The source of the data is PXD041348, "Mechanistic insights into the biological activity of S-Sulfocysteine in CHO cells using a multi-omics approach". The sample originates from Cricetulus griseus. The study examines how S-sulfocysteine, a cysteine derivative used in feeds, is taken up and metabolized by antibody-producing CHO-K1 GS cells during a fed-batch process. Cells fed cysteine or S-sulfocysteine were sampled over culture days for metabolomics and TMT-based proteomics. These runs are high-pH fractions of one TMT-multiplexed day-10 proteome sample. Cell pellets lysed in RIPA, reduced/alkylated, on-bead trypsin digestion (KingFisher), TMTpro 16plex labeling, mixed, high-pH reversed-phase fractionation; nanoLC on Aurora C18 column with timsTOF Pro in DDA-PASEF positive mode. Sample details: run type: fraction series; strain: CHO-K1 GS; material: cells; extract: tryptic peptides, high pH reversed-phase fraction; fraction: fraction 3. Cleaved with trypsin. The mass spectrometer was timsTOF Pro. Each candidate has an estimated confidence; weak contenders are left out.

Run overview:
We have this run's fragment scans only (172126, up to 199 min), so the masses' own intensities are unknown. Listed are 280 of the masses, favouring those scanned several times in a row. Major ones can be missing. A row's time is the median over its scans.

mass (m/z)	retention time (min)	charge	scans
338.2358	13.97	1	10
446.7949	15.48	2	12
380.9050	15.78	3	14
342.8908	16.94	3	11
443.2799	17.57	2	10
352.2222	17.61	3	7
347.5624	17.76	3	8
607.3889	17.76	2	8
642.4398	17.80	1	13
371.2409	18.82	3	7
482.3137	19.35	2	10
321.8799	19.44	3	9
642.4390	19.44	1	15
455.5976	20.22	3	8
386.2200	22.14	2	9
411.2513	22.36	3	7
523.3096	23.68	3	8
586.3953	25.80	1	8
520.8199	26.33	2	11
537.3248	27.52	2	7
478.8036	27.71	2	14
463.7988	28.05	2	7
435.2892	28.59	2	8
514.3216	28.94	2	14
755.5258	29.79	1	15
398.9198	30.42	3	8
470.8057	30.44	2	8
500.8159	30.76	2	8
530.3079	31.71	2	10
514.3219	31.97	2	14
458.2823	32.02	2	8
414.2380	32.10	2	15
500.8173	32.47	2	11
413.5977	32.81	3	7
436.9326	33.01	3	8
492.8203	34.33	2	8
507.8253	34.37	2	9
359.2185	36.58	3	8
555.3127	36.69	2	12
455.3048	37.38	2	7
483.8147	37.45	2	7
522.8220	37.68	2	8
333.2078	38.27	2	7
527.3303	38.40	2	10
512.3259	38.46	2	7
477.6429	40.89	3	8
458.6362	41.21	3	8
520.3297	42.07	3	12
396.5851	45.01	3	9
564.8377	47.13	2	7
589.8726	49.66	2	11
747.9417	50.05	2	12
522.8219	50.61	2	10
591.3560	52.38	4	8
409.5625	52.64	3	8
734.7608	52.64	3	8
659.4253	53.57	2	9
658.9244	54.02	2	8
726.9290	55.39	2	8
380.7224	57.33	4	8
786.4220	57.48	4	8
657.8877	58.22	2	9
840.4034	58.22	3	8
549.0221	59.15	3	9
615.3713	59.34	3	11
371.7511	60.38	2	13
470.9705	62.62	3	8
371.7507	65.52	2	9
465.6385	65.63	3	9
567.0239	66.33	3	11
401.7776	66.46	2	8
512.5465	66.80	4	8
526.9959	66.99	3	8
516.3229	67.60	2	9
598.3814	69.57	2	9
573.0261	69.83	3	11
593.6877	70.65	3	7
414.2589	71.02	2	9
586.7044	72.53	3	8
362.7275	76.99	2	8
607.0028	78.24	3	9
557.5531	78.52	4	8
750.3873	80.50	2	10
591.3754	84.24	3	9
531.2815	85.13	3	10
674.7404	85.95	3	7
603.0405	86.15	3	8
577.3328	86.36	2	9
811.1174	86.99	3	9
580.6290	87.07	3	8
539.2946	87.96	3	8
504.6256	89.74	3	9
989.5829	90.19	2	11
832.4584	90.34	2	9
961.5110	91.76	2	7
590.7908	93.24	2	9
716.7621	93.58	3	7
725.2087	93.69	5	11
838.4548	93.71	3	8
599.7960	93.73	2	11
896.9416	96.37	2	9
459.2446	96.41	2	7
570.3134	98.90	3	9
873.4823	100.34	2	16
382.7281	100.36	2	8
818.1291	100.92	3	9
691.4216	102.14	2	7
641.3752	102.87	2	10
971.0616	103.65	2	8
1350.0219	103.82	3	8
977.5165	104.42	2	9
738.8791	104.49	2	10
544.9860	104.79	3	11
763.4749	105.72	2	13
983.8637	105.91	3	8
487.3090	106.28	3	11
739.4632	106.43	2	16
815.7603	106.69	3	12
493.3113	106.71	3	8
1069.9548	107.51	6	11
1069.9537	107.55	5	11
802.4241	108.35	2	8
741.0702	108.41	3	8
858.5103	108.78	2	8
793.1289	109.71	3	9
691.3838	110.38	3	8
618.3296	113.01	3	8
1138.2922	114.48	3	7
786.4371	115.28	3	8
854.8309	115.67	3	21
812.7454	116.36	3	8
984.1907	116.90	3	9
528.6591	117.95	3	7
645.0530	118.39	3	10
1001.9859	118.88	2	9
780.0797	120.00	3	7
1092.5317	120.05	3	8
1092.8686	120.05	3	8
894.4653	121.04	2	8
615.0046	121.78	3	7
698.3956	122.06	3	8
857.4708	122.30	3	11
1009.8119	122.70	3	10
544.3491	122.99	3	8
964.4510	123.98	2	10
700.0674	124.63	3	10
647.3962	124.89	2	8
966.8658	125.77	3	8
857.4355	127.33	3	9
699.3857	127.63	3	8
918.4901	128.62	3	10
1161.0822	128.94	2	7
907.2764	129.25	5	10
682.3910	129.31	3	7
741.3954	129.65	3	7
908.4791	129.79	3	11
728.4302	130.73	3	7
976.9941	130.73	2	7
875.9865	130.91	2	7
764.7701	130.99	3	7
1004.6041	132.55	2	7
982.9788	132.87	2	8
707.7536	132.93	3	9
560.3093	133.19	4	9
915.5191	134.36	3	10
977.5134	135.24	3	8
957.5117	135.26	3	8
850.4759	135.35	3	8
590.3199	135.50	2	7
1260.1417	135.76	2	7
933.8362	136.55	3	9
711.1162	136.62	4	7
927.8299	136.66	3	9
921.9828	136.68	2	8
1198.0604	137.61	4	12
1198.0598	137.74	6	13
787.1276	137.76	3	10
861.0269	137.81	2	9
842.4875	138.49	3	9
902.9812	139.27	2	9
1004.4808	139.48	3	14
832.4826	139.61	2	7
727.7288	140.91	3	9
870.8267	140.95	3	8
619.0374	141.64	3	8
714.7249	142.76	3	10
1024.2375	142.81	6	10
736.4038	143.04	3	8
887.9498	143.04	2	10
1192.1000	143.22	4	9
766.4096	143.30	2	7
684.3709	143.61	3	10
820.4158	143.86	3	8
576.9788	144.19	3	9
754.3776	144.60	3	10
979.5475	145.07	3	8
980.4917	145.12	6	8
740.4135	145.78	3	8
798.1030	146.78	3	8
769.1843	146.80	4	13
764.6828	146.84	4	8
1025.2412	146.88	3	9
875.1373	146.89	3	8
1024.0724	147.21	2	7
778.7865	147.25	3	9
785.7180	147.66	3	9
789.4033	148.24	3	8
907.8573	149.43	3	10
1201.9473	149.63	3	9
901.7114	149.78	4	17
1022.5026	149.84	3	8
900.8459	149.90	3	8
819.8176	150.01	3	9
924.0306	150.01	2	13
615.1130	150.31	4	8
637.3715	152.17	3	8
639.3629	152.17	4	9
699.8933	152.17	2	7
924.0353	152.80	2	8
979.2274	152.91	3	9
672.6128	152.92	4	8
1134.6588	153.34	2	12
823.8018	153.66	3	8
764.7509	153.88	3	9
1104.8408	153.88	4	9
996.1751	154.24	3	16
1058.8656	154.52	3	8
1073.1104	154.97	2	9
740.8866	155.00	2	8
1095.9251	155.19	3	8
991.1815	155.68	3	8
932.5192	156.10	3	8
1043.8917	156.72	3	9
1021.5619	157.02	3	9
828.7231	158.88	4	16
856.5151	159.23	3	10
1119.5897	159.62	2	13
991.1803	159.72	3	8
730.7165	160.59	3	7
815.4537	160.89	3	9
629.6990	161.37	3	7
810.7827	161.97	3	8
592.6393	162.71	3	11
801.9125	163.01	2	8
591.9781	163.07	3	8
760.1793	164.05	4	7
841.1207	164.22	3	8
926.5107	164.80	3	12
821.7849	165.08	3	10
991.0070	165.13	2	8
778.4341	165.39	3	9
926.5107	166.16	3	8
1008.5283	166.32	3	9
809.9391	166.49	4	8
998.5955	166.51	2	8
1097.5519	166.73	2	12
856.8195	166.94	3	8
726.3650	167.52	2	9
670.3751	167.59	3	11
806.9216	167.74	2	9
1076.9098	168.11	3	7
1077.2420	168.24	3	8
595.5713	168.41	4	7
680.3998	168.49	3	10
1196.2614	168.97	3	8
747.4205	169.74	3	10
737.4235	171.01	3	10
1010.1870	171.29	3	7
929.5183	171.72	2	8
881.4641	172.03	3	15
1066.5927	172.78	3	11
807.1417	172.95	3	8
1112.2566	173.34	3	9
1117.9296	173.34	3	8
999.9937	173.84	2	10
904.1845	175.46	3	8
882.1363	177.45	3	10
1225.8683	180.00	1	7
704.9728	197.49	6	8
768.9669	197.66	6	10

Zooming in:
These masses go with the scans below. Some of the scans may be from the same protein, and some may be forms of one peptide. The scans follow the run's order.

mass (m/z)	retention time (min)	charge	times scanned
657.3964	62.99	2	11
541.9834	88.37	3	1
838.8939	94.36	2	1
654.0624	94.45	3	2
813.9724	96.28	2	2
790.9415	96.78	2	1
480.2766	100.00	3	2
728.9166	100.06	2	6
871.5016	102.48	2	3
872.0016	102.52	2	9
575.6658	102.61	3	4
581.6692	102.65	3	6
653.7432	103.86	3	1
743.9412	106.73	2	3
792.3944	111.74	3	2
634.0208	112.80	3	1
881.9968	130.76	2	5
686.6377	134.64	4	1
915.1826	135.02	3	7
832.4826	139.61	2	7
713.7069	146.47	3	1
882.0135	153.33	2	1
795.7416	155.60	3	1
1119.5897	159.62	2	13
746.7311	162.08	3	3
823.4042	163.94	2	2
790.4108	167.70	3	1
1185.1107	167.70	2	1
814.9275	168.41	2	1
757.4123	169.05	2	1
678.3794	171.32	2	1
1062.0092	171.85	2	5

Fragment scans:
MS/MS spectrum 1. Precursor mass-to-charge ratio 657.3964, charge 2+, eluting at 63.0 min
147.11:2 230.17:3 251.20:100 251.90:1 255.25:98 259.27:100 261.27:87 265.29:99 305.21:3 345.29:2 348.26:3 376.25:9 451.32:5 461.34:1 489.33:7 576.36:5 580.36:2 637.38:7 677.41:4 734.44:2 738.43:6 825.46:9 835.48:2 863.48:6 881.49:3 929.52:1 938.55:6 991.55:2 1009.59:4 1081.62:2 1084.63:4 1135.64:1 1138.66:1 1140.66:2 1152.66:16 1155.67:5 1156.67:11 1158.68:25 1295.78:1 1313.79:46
Fragment ions:
y1	451.32
y2	580.36
y3	637.38
y4	738.43
y5	825.46
y6	938.55
b1	376.25
b2	489.33
b3	576.36
b4	677.41
b5	734.44
b6	863.48
a1	348.26
a2	461.34
a6	835.48
parent	1313.79
cleaved tag	305.21
Proposed peptide: (tmtpro)-ALSTGEK(tmtpro)
Confidence in the match: 90%
Source protein: Peptidyl-prolyl cis-trans isomerase A (PPIA, P14851)

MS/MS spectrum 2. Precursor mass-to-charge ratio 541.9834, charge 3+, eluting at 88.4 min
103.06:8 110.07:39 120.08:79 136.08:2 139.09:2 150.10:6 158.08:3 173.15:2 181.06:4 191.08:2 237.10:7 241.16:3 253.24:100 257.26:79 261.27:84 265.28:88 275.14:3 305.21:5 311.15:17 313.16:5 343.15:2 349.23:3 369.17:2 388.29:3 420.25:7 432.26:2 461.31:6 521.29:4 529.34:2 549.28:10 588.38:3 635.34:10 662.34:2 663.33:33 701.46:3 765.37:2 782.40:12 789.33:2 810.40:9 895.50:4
Fragment ions:
y2	588.38
y3	701.46
b1	420.25
b2	549.28
b3	663.33
b4	810.40
a2	521.29
a3	635.34
a4	782.40
imm(H)	110.07
imm(F)	120.08
cleaved tag	305.21
Proposed peptide: (tmtpro)-DENFILK(tmtpro)H
Confidence in the match: 80%
Source protein: Peptidyl-prolyl cis-trans isomerase A (PPIA, P14851), if the peptide is right

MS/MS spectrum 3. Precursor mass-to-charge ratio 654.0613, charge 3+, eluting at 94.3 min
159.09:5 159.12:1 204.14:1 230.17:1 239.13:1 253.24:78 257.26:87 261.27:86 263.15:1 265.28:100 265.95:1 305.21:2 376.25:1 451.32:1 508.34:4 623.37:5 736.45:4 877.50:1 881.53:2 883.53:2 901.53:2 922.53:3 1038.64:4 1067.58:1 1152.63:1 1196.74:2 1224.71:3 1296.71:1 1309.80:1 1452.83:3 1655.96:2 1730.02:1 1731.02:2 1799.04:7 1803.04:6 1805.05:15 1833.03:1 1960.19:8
Fragment ions:
y1	451.32
y2	508.34
y3	623.37
y4	736.45
y5	922.53
y7	1152.63
b1	376.25
b4	1038.64
b5	1224.71
b7	1452.83
imm(W)	159.09
cleaved tag	305.21
Proposed peptide: (tmtpro)-AK(tmtpro)TEWLDGK(tmtpro)
Confidence in the match: 90%
Source protein: Peptidyl-prolyl cis-trans isomerase A (PPIA, P14851)

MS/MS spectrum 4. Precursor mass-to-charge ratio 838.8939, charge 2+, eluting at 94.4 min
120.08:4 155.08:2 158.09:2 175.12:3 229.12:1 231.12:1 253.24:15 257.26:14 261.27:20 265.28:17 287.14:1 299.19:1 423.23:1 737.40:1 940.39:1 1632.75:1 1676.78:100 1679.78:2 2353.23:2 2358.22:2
Fragment ions:
y1	175.12
y3	423.23
y8	940.39
b4	737.40
y1-NH3	158.09
parent	1676.78
imm(F)	120.08
Proposed peptide: (tmtpro)-PGFMC(cam)QGGDFTR
Confidence in the match: 85%
Source protein: Peptidyl-prolyl cis-trans isomerase A (PPIA, P14851)

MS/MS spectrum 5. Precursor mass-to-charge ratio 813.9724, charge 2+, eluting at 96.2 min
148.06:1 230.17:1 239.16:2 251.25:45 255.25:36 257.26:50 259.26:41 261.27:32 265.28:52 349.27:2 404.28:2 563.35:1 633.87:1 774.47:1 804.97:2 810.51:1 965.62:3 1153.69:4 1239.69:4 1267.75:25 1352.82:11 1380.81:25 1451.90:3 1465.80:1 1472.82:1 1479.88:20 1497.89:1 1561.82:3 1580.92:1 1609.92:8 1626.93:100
Fragment ions:
b1	404.28
b3	965.62
b5	1153.69
b6	1267.75
b7	1380.81
b8	1479.88
a7	1352.82
parent-H2O²⁺	804.97
Proposed peptide: (tmtpro)-VK(tmtpro)EGMNIVE
Confidence in the match: 99%
Source protein: Peptidyl-prolyl cis-trans isomerase A (PPIA, P14851)

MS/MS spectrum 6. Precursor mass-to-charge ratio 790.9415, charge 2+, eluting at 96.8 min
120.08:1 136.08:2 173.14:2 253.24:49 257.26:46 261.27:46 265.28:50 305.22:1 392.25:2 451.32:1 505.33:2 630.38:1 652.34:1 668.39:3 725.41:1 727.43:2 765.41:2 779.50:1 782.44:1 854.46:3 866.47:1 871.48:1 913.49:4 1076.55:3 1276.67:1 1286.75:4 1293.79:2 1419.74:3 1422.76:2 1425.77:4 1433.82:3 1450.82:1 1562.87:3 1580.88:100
Fragment ions:
y3	727.43
y5	913.49
y6	1076.55
b1	392.25
b2	505.33
b3	668.39
b4	725.41
b5	854.46
b6	1286.75
b7	1433.82
parent	1580.88
imm(F)	120.08
imm(Y)	136.08
Proposed peptide: (tmtpro)-SIYGEK(tmtpro)FE
Confidence in the match: 90%
Source protein: Peptidyl-prolyl cis-trans isomerase A (PPIA, P14851)

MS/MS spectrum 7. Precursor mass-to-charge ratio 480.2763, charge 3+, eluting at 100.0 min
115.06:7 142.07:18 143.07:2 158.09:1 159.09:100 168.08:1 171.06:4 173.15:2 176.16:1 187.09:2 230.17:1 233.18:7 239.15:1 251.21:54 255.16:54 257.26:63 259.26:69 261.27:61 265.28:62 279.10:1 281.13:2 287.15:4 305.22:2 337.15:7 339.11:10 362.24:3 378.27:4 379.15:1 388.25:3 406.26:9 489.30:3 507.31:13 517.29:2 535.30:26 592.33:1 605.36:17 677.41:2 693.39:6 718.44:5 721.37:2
Fragment ions:
y3	605.36
y4	718.44
y6²⁺	517.29
b1	406.26
b2	535.30
b3	721.37
a1	378.27
a2	507.31
a3	693.39
imm(W)	159.09
Proposed peptide: (tmtpro)-TEWLD(-h2o)GK(tmtpro)
Confidence in the match: 40%
Source protein: Peptidyl-prolyl cis-trans isomerase A (PPIA, P14851), if the peptide is right

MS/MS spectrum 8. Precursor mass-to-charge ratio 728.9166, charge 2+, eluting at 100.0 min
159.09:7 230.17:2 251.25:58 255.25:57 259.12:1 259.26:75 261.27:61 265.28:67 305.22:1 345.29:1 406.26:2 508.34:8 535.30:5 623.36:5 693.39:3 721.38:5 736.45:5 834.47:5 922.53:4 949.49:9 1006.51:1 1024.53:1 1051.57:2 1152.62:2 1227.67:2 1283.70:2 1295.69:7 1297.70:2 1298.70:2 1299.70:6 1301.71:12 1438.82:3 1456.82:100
Relative to scan 3, the neutral mass is about 503.34 Da lighter. Shared peaks include that scan's y2, y3, y4 and y5. Shifted by that mass: scan 3's b4 to 535.30 (b2 here), b5 to 721.38 (b3 here), b7 to 949.49 (b5 here).
Fragment ions:
y2	508.34
y3	623.36
y4	736.45
y5	922.53
y6	1051.57
b1	406.26
b2	535.30
b3	721.38
b4	834.47
b5	949.49
b6	1006.51
a3	693.39
parent	1456.82
imm(W)	159.09
Proposed peptide: (tmtpro)-TEWLDGK(tmtpro)
Confidence in the match: 90%
Source protein: Peptidyl-prolyl cis-trans isomerase A (PPIA, P14851)

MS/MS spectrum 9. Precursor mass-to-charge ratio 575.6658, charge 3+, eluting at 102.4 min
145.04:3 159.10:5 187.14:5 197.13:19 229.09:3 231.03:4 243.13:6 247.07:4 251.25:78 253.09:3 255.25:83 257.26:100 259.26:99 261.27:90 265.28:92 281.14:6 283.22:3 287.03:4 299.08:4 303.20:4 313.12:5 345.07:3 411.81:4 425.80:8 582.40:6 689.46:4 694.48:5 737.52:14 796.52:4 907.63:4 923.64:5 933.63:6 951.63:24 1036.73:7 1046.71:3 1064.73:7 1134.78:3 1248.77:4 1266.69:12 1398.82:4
Fragment ions:
b1	737.52
b2²⁺	425.80
b3	951.63
b4	1064.73
b6	1248.77
y2-NH3	243.13
b3-H2O	933.63
b4-H2O	1046.71
a3	923.64
a4	1036.73
Proposed peptide: (tmtpro)-K(tmtpro)ITISN(-nh3)C(cam)GQL
Confidence in the match: 30%
Could also be: (tmtpro)-K(tmtpro)ITISNC(cam)GQ(-nh3)L - 5%
Source protein: a variant or close relative of Peptidyl-prolyl cis-trans isomerase A (PPIA, P14851), if the peptide is right

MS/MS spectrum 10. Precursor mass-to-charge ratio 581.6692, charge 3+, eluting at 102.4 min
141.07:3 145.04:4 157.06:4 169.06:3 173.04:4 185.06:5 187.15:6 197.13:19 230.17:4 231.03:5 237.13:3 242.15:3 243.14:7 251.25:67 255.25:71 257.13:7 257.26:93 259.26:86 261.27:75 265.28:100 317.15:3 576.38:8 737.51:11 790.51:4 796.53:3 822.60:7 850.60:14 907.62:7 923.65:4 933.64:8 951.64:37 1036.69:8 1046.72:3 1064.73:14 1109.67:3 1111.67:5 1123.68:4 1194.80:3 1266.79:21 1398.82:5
Fragment ions:
b1	737.51
b2	850.60
b3	951.64
b4	1064.73
b5²⁺	576.38
b6	1266.79
y2-H2O	242.15
y2-NH3	243.14
b3-H2O	933.64
b4-H2O	1046.72
a2	822.60
a3	923.65
Proposed peptide: (tmtpro)-K(tmtpro)ITISDC(cam)GQL
Confidence in the match: 99%
Source protein: Peptidyl-prolyl cis-trans isomerase A (PPIA, P14851)

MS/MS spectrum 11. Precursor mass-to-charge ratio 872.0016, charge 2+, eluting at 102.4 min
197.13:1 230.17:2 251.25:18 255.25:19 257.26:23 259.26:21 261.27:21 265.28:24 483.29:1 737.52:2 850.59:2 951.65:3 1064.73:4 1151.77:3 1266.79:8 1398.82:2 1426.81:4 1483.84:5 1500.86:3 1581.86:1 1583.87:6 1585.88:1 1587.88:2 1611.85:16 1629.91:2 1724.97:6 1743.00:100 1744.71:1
The same neutral mass as scan 10, in a different charge state and at about the same time. The peaks in common include scan 10's b1, b2, b3, b4 and b6.
Fragment ions:
b1	737.52
b2	850.59
b3	951.65
b4	1064.73
b5	1151.77
b6	1266.79
b7	1426.81
b8	1483.84
a7	1398.82
parent	1743.00
Proposed peptide: (tmtpro)-K(tmtpro)ITISDC(cam)GQL
Confidence in the match: 90%
Source protein: Peptidyl-prolyl cis-trans isomerase A (PPIA, P14851)

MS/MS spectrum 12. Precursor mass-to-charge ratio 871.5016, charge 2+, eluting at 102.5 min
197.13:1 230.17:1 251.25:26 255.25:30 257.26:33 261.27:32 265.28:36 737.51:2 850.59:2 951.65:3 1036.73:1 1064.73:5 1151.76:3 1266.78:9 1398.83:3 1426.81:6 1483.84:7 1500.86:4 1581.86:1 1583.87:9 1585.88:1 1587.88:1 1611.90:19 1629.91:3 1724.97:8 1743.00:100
Fragment ions:
b1	737.51
b2	850.59
b3	951.65
b4	1064.73
b5	1151.76
a4	1036.73
Proposed peptide: (tmtpro)-K(tmtpro)ITISNC(cam)GQL
Confidence in the match: 90%
Source protein: a variant or close relative of Peptidyl-prolyl cis-trans isomerase A (PPIA, P14851)

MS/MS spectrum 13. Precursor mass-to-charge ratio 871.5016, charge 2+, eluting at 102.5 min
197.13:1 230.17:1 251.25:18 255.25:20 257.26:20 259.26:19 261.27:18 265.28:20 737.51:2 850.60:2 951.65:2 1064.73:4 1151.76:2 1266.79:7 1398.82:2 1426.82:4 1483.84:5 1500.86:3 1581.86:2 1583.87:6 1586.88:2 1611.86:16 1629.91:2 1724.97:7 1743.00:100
Same precursor as scan 12 and at about the same time. Shared peaks include that scan's b1, b2, b3, b4 and b5.
Fragment ions:
b1	737.51
b2	850.60
b3	951.65
b4	1064.73
b5	1151.76
Proposed peptide: (tmtpro)-K(tmtpro)ITISNC(cam)GQL
Confidence in the match: 90%
Source protein: a variant or close relative of Peptidyl-prolyl cis-trans isomerase A (PPIA, P14851)

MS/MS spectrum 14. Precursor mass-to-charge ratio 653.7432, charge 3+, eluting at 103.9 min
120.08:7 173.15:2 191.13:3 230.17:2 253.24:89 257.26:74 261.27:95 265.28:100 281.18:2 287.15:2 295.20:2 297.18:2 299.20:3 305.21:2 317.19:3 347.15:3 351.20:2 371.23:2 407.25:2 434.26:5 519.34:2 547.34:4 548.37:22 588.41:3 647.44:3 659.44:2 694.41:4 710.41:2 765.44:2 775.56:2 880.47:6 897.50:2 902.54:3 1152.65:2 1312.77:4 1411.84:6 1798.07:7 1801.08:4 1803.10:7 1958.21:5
Fragment ions:
y2	548.37
y3	647.44
b1	434.26
b2	547.34
b3	694.41
b4	765.44
b5	880.47
b6	1312.77
b7	1411.84
a2	519.34
imm(F)	120.08
cleaved tag	305.21
Proposed peptide: (tmtpro)-ELFADK(tmtpro)VPK(tmtpro)
Confidence in the match: 90%
Source protein: Peptidyl-prolyl cis-trans isomerase A (PPIA, P14851)

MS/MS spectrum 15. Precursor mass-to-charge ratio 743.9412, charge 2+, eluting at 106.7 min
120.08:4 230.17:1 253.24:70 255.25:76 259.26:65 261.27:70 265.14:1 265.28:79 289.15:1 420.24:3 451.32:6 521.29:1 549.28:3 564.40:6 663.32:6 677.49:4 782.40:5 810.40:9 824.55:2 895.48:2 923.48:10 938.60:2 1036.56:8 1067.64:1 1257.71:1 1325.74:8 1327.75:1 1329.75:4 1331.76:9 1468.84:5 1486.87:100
Fragment ions:
y1	451.32
y2	564.40
y3	677.49
y4	824.55
y5	938.60
y6	1067.64
b1	420.24
b2	549.28
b3	663.32
b4	810.40
b5	923.48
b6	1036.56
a2	521.29
a4	782.40
a5	895.48
parent	1486.87
imm(F)	120.08
Proposed peptide: (tmtpro)-DENFILK(tmtpro)
Confidence in the match: 90%
Source protein: Peptidyl-prolyl cis-trans isomerase A (PPIA, P14851)

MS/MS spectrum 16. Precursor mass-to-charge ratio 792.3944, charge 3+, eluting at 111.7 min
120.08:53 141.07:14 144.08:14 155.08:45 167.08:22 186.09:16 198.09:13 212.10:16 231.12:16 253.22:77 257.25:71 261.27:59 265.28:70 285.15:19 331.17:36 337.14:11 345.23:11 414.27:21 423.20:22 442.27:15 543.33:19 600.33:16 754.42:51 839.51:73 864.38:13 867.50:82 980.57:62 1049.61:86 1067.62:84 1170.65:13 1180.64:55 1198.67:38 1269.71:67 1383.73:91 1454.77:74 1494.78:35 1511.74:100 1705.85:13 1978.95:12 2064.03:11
Fragment ions:
y8	864.38
b1	442.27
b2	543.33
b5	754.42
b6	867.50
b7	980.57
b8	1067.62
b9	1198.67
b10	1269.71
b11	1383.73
b12	1454.77
b8-H2O	1049.61
b9-H2O	1180.64
b13-NH3	1494.78
b15-NH3	1705.85
b19-H2O	2064.03
a6	839.51
internal GP	155.08
internal AN	186.09
internal PN	212.10
imm(F)	120.08
Proposed peptide: (tmtpro)-HTGPGILSMANAGPNTNGSQF
Confidence in the match: 99%
Source protein: Peptidyl-prolyl cis-trans isomerase A (PPIA, P14851)

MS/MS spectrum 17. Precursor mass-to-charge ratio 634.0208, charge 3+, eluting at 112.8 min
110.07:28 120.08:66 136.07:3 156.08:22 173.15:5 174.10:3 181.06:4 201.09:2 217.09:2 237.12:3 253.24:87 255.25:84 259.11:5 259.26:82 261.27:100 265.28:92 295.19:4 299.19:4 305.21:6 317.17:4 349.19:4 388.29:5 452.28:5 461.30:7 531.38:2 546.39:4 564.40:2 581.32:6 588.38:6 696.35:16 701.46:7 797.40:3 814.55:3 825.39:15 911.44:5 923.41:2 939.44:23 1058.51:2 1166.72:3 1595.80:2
Fragment ions:
y1	156.08
y2	588.38
y3	701.46
y4	814.55
b1	452.28
b2	581.32
b3	696.35
b4	825.39
b5	939.44
a4	797.40
a5	911.44
imm(H)	110.07
imm(F)	120.08
cleaved tag	305.21
Proposed peptide: (tmtpro)-FEDENFILK(tmtpro)H
Confidence in the match: 99%
Source protein: Peptidyl-prolyl cis-trans isomerase A (PPIA, P14851)

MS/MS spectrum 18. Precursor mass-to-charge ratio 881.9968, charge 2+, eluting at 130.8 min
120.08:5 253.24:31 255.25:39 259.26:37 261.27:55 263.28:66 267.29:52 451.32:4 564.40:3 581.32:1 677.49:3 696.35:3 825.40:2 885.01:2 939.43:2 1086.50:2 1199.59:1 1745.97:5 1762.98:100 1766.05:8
Against scan 17, the neutral mass is about 137.06 Da lighter. Recurring here: scan 17's b2, b3, b4 and b5. Moved by the same mass: that scan's y2 to 451.32 (y1 here), y3 to 564.40 (y2 here), y4 to 677.49 (y3 here).
Fragment ions:
y1	451.32
y2	564.40
y3	677.49
b2	581.32
b3	696.35
b4	825.40
b5	939.43
b6	1086.50
b7	1199.59
parent	1762.98
imm(F)	120.08
Proposed peptide: (tmtpro)-FEDENFILK(tmtpro)
Confidence in the match: 90%
Source protein: Peptidyl-prolyl cis-trans isomerase A (PPIA, P14851)

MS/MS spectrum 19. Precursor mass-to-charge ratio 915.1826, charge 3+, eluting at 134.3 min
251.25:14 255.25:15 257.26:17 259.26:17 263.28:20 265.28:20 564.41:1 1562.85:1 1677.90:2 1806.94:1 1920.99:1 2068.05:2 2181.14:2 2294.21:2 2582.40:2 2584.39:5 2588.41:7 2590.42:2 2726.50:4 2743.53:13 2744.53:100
Fragment ions:
y2	564.41
b8	1562.85
Proposed peptide: (tmtpro)-SIYGEK(tmtpro)FENENFILK(tmtpro)
Confidence in the match: 60%
Source protein: a variant or close relative of Peptidyl-prolyl cis-trans isomerase A (PPIA, P14851), if the peptide is right

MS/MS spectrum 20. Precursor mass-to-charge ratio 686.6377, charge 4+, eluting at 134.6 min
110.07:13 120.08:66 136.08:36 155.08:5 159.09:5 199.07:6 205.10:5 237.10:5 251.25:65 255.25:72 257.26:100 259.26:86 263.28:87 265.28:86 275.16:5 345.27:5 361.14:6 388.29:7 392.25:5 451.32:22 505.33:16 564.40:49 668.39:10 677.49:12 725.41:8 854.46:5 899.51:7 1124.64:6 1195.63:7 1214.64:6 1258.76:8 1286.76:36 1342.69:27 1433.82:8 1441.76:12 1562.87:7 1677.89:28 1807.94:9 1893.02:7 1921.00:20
Relative to scan 6, this peptide measures about 1162.65 Da heavier. The peaks in common include scan 6's b1, b2, b3, b4, b5, b6 and b7.
Fragment ions:
y1	451.32
y2	564.40
y3	677.49
b1	392.25
b2	505.33
b3	668.39
b4	725.41
b5	854.46
b6	1286.76
b7	1433.82
b8	1562.87
a6	1258.76
imm(F)	120.08
imm(Y)	136.08
Proposed peptide: (tmtpro)-SIYGEK(tmtpro)FENENFILK(tmtpro)
Confidence in the match: 99%
Source protein: a variant or close relative of Peptidyl-prolyl cis-trans isomerase A (PPIA, P14851)

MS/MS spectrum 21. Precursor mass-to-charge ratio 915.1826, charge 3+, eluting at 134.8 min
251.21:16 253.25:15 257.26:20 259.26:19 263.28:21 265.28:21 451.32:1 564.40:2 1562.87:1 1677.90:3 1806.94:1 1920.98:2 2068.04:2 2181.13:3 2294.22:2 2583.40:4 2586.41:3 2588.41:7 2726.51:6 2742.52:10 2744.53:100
The same neutral mass as scan 20, at another charge and at about the same time. Shared peaks include scan 20's b8, y1 and y2.
Fragment ions:
y1	451.32
y2	564.40
b8	1562.87
Proposed peptide: (tmtpro)-SIYGEK(tmtpro)FENENFILK(tmtpro)
Confidence in the match: 60%
Source protein: a variant or close relative of Peptidyl-prolyl cis-trans isomerase A (PPIA, P14851), if the peptide is right

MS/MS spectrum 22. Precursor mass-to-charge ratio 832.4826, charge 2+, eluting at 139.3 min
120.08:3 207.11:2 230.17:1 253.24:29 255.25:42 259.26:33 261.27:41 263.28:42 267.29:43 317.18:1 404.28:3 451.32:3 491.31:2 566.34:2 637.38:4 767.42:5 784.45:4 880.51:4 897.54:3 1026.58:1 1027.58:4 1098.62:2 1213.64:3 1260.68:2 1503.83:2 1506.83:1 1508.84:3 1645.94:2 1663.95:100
Fragment ions:
y1	451.32
y2	566.34
y3	637.38
y4	784.45
y5	897.54
y6	1026.58
y8	1260.68
b1	404.28
b2	491.31
b4	767.42
b5	880.51
b6	1027.58
b7	1098.62
b8	1213.64
parent	1663.95
imm(F)	120.08
Proposed peptide: (tmtpro)-VSFELFADK(tmtpro)
Confidence in the match: 90%
Source protein: Peptidyl-prolyl cis-trans isomerase A (PPIA, P14851)

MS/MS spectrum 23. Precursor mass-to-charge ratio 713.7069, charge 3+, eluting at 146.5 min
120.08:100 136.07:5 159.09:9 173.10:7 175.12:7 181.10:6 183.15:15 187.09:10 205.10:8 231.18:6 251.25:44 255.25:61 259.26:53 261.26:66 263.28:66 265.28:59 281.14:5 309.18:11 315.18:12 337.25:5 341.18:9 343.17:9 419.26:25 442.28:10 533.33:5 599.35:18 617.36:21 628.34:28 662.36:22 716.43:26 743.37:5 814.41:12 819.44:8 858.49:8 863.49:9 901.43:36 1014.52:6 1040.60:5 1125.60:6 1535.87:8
Fragment ions:
y4	442.28
y6	628.34
y7	743.37
y8	814.41
y9	901.43
y10	1014.52
b1	419.26
b3	617.36
b4	716.43
b5	863.49
b7	1125.60
b3-H2O	599.35
imm(F)	120.08
Proposed peptide: (tmtpro)-NPTVFFDISADGEPLGR
Confidence in the match: 99%
Source protein: Peptidyl-prolyl cis-trans isomerase A (PPIA, P14851)

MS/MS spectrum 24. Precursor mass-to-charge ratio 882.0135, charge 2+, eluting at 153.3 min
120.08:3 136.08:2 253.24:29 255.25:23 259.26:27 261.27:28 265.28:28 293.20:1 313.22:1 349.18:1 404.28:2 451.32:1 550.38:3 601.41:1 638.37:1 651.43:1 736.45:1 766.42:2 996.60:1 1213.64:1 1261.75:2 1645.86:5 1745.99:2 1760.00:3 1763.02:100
Compared with scan 22, this peptide measures about 99.06 Da heavier. The peaks in common include that scan's b1 and b8. Moved by the same mass: that scan's y1 to 550.38 (y2 here), y3 to 736.45 (y4 here), y5 to 996.60 (y6 here).
Fragment ions:
y2	550.38
y4	736.45
y6	996.60
b1	404.28
b3	638.37
b8	1213.64
parent	1763.02
imm(F)	120.08
Proposed peptide: (tmtpro)-VSFELFADK(tmtpro)V
Confidence in the match: 90%
Source protein: Peptidyl-prolyl cis-trans isomerase A (PPIA, P14851)

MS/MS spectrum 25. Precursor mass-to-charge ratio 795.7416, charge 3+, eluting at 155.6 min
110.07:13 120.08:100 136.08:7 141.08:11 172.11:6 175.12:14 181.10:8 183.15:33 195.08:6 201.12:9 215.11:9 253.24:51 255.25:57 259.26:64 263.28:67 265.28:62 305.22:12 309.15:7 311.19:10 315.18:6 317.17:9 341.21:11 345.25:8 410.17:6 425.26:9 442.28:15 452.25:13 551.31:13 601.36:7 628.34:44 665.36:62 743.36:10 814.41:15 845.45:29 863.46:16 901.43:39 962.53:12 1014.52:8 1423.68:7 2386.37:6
Relative to scan 23, this peptide measures about 246.10 Da heavier. The peaks in common include that scan's y4, y6, y7, y8, y9 and y10. Shifted by that mass: that scan's b1 to 665.36 (b3 here), b3 to 863.46 (b5 here), b4 to 962.53 (b6 here).
Fragment ions:
y1	175.12
y4	442.28
y6	628.34
y7	743.36
y8	814.41
y9	901.43
y10	1014.52
y13	1423.68
b1	452.25
b2	551.31
b3	665.36
b5	863.46
b6	962.53
y2-NH3	215.11
y4-NH3	425.26
b3-CH4SO	601.36
b5-H2O	845.45
internal TV	201.12
internal FFD	410.17
imm(F)	120.08
Proposed peptide: (tmtpro)-M(ox)VNPTVFFDISADGEPLGR
Confidence in the match: 99%
Source protein: Peptidyl-prolyl cis-trans isomerase A (PPIA, P14851)

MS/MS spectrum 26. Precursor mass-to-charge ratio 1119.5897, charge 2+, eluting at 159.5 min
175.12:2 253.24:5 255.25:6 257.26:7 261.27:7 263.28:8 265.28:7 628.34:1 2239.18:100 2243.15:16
Fragment ions:
y1	175.12
y6	628.34
Proposed peptide: (tmtpro)-VNPTVFFDISADGEPLGR
Confidence in the match: 60%
Source protein: Peptidyl-prolyl cis-trans isomerase A (PPIA, P14851), if the peptide is right

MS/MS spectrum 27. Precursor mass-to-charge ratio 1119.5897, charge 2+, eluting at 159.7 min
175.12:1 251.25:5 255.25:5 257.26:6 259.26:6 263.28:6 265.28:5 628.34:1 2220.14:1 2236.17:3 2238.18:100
Fragment ions:
y1	175.12
y6	628.34
parent	2238.18
Proposed peptide: (tmtpro)-VNPTVFFDISADGEPLGR
Confidence in the match: 60%
Source protein: Peptidyl-prolyl cis-trans isomerase A (PPIA, P14851), if the peptide is right

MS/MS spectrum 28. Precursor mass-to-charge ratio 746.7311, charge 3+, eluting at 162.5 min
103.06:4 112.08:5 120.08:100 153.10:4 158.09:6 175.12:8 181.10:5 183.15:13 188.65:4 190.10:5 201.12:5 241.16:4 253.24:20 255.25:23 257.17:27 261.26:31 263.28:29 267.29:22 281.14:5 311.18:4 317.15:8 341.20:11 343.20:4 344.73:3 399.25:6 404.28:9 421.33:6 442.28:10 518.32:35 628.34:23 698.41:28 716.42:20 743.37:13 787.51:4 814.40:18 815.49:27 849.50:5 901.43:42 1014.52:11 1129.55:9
Compared with scan 23, the neutral mass is about 99.07 Da heavier. The peaks in common include scan 23's y4, y6, y7, y8, y9 and y10. Shifted by that mass: scan 23's b1 to 518.32 (b2 here), b3 to 716.42 (b4 here), b4 to 815.49 (b5 here).
Fragment ions:
y1	175.12
y4	442.28
y6	628.34
y7	743.37
y8	814.40
y9	901.43
y10	1014.52
y11	1129.55
b1	404.28
b2	518.32
b4	716.42
b5	815.49
y1-NH3	158.09
b4-H2O	698.41
internal TV	201.12
imm(F)	120.08
Proposed peptide: (tmtpro)-VNPTVFFDISADGEPLGR
Confidence in the match: 99%
Source protein: Peptidyl-prolyl cis-trans isomerase A (PPIA, P14851)

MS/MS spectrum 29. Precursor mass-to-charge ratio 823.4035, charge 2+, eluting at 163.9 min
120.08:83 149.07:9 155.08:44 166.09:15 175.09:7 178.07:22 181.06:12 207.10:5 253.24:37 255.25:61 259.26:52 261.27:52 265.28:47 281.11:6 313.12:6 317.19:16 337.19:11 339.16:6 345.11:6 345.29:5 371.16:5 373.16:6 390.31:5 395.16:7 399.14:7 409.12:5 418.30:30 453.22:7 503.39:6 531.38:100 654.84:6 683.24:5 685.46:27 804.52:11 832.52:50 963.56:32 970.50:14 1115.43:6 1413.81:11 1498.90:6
Fragment ions:
y1	166.09
y2	281.11
y6	683.24
y10	1115.43
b1	418.30
b2	531.38
b4	685.46
b5	832.52
b6	963.56
a1	390.31
a2	503.39
a5	804.52
internal PG	155.08
imm(F)	120.08
Proposed peptide: (tmtpro)-IIPGFMC(cam)QGGDF
Confidence in the match: 99%
Source protein: Peptidyl-prolyl cis-trans isomerase A (PPIA, P14851)

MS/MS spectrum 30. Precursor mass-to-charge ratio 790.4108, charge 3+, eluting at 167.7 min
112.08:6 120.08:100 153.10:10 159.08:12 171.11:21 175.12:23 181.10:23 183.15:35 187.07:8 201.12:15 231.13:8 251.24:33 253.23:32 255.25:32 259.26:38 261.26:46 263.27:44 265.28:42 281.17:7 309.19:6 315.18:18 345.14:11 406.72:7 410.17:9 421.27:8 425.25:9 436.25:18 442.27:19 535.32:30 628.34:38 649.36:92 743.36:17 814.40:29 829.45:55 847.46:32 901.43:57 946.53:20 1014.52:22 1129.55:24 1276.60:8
Against scan 25, the neutral mass is about 15.99 Da lighter. The peaks in common include that scan's y1, y4, y6, y7, y8, y9 and y10. Moved by the same mass: scan 25's b1 to 436.25, b2 to 535.32, b3 to 649.36, b5 to 847.46, b6 to 946.53.
Fragment ions:
y1	175.12
y4	442.27
y6	628.34
y7	743.36
y8	814.40
y9	901.43
y10	1014.52
y11	1129.55
y12	1276.60
b1	436.25
b2	535.32
b3	649.36
b5	847.46
b6	946.53
y4-NH3	425.25
b5-H2O	829.45
internal LG	171.11
internal AD	187.07
internal TV	201.12
imm(F)	120.08
Proposed peptide: (tmtpro)-MVNPTVFFDISADGEPLGR
Confidence in the match: 99%
Source protein: Peptidyl-prolyl cis-trans isomerase A (PPIA, P14851)

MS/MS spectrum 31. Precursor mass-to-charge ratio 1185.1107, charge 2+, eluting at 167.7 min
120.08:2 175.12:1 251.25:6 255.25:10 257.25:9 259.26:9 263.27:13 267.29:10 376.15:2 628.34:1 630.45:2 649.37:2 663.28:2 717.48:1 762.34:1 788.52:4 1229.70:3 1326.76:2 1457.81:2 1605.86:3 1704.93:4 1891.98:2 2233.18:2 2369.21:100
The same neutral mass as scan 30, in a different charge state and at about the same time. Shared peaks include that scan's b3, y1 and y6.
Fragment ions:
y1	175.12
y6	628.34
b3	649.37
parent	2369.21
imm(F)	120.08
Proposed peptide: (tmtpro)-MVNPTVFFDISADGEPLGR
Confidence in the match: 60%
Source protein: Peptidyl-prolyl cis-trans isomerase A (PPIA, P14851), if the peptide is right

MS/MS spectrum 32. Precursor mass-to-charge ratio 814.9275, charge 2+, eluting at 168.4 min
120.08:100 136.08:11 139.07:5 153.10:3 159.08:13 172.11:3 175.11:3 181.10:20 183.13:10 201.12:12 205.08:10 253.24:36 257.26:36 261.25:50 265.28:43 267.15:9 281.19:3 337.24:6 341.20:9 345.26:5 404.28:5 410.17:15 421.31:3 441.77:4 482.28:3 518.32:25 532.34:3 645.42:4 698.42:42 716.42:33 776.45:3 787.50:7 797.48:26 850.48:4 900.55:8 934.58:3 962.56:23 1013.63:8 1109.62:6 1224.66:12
Relative to scan 28, the neutral mass is about 609.33 Da lighter. Recurring here: that scan's b1, b2 and b4.
Fragment ions:
y2	205.08
b1	404.28
b2	518.32
b4	716.42
b6	962.56
b7	1109.62
b8	1224.66
b4-H2O	698.42
b5-H2O	797.48
internal TV	201.12
internal FFD	410.17
imm(F)	120.08
Proposed peptide: (tmtpro)-VNPTVFFDISAD
Confidence in the match: 99%
Source protein: Peptidyl-prolyl cis-trans isomerase A (PPIA, P14851)

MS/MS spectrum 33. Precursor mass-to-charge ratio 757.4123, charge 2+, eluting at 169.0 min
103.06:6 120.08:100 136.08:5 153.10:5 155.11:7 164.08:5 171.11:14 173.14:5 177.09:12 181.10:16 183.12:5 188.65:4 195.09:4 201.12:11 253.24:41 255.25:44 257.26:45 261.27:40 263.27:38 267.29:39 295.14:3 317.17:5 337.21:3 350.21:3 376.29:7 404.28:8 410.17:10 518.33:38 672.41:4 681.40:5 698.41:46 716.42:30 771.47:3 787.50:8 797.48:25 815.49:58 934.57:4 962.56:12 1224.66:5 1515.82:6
Against scan 32, this peptide measures about 115.03 Da lighter. Shared peaks include that scan's b1, b2, b4, b6 and b8.
Fragment ions:
y2	177.09
b1	404.28
b2	518.33
b4	716.42
b5	815.49
b6	962.56
b8	1224.66
b4-H2O	698.41
b5-H2O	797.48
a5	787.50
a6	934.57
internal TV	201.12
internal FF	295.14
internal FFD	410.17
imm(F)	120.08
Proposed peptide: (tmtpro)-VNPTVFFDISA
Confidence in the match: 99%
Source protein: Peptidyl-prolyl cis-trans isomerase A (PPIA, P14851)

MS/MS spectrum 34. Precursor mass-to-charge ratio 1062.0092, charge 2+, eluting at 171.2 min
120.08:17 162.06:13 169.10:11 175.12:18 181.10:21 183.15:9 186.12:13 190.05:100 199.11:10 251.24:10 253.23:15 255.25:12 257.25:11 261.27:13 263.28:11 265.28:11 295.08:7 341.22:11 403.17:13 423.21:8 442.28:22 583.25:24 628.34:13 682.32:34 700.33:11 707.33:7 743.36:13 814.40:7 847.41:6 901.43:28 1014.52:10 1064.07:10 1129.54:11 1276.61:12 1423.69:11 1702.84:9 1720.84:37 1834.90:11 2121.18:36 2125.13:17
Against scan 25, this peptide measures about 262.20 Da lighter. Recurring here: scan 25's y1, y4, y6, y7, y8, y9, y10 and y13. Shifted by that mass: that scan's b1 to 190.05, b3 to 403.17, b6 to 700.33.
Fragment ions:
y1	175.12
y4	442.28
y6	628.34
y7	743.36
y8	814.40
y9	901.43
y10	1014.52
y11	1129.54
y12	1276.61
y13	1423.69
y16	1720.84
y17	1834.90
b1	190.05
b3	403.17
b6	700.33
b7	847.41
y16-H2O	1702.84
b5-H2O	583.25
b6-H2O	682.32
a1	162.06
imm(F)	120.08
Proposed peptide: (ac)-M(ox)VNPTVFFDISADGEPLGR
Confidence in the match: 99%
Source protein: Peptidyl-prolyl cis-trans isomerase A (PPIA, P14851)

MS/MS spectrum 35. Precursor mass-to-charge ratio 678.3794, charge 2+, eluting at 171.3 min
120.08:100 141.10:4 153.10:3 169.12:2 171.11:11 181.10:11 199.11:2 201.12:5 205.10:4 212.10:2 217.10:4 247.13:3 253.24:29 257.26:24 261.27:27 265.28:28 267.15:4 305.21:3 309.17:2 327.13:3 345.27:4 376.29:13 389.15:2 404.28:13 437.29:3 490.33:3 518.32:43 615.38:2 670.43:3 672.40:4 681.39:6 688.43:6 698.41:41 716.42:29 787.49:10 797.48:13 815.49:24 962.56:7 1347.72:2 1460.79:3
Relative to scan 33, this peptide measures about 158.07 Da lighter. Shared peaks include that scan's b1, b2, b4, b5 and b6.
Fragment ions:
y2	247.13
b1	404.28
b2	518.32
b3	615.38
b4	716.42
b5	815.49
b6	962.56
b4-H2O	698.41
b5-H2O	797.48
a1	376.29
a2	490.33
a4	688.43
internal PT-CO	171.11
internal PT-H2O	181.10
internal PT	199.11
internal TV	201.12
internal NP	212.10
imm(F)	120.08
cleaved tag	305.21
Proposed peptide: (tmtpro)-VNPTVFFDI
Confidence in the match: 99%
Source protein: Peptidyl-prolyl cis-trans isomerase A (PPIA, P14851)

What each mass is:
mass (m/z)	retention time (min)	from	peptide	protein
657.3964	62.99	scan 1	(tmtpro)-ALSTGEK(tmtpro)	PPIA
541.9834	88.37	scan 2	(tmtpro)-DENFILK(tmtpro)H (uncertain)	PPIA, if the peptide is right
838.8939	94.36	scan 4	(tmtpro)-PGFMC(cam)QGGDFTR	PPIA
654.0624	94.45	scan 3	(tmtpro)-AK(tmtpro)TEWLDGK(tmtpro)	PPIA
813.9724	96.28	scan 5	(tmtpro)-VK(tmtpro)EGMNIVE	PPIA
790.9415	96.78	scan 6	(tmtpro)-SIYGEK(tmtpro)FE	PPIA
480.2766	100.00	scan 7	(tmtpro)-TEWLD(-h2o)GK(tmtpro) (only a guess)	PPIA, if the peptide is right
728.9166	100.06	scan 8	(tmtpro)-TEWLDGK(tmtpro)	PPIA
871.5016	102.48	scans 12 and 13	(tmtpro)-K(tmtpro)ITISNC(cam)GQL	a variant or close relative of PPIA
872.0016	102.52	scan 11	(tmtpro)-K(tmtpro)ITISDC(cam)GQL	PPIA
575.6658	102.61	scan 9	(tmtpro)-K(tmtpro)ITISN(-nh3)C(cam)GQL (only a guess)	a variant or close relative of PPIA, if the peptide is right
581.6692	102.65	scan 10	(tmtpro)-K(tmtpro)ITISDC(cam)GQL	PPIA
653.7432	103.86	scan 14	(tmtpro)-ELFADK(tmtpro)VPK(tmtpro)	PPIA
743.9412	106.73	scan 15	(tmtpro)-DENFILK(tmtpro)	PPIA
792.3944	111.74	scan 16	(tmtpro)-HTGPGILSMANAGPNTNGSQF	PPIA
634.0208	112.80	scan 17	(tmtpro)-FEDENFILK(tmtpro)H	PPIA
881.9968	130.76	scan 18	(tmtpro)-FEDENFILK(tmtpro)	PPIA
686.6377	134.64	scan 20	(tmtpro)-SIYGEK(tmtpro)FENENFILK(tmtpro)	a variant or close relative of PPIA
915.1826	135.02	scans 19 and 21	(tmtpro)-SIYGEK(tmtpro)FENENFILK(tmtpro) (uncertain)	a variant or close relative of PPIA, if the peptide is right
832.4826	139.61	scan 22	(tmtpro)-VSFELFADK(tmtpro)	PPIA
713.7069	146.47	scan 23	(tmtpro)-NPTVFFDISADGEPLGR	PPIA
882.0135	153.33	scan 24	(tmtpro)-VSFELFADK(tmtpro)V	PPIA
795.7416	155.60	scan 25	(tmtpro)-M(ox)VNPTVFFDISADGEPLGR	PPIA
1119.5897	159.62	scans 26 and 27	(tmtpro)-VNPTVFFDISADGEPLGR (uncertain)	PPIA, if the peptide is right
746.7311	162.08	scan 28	(tmtpro)-VNPTVFFDISADGEPLGR	PPIA
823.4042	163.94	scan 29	(tmtpro)-IIPGFMC(cam)QGGDF	PPIA
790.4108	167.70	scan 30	(tmtpro)-MVNPTVFFDISADGEPLGR	PPIA
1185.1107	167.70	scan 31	(tmtpro)-MVNPTVFFDISADGEPLGR (uncertain)	PPIA, if the peptide is right
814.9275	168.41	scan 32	(tmtpro)-VNPTVFFDISAD	PPIA
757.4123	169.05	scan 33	(tmtpro)-VNPTVFFDISA	PPIA
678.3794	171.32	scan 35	(tmtpro)-VNPTVFFDI	PPIA
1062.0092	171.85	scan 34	(ac)-M(ox)VNPTVFFDISADGEPLGR	PPIA

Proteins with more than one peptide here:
- Scans 1, 3, 4, 5, 6, 8, 10, 11, 12, 13, 14, 15, 16, 17, 18, 20, 22, 23, 24, 25, 28, 29, 30, 32, 33, 34 and 35: 23 peptides of Peptidyl-prolyl cis-trans isomerase A (PPIA, P14851) or of its close relatives. Scans 2, 7, 9, 19, 21, 26, 27 and 31 may belong here too.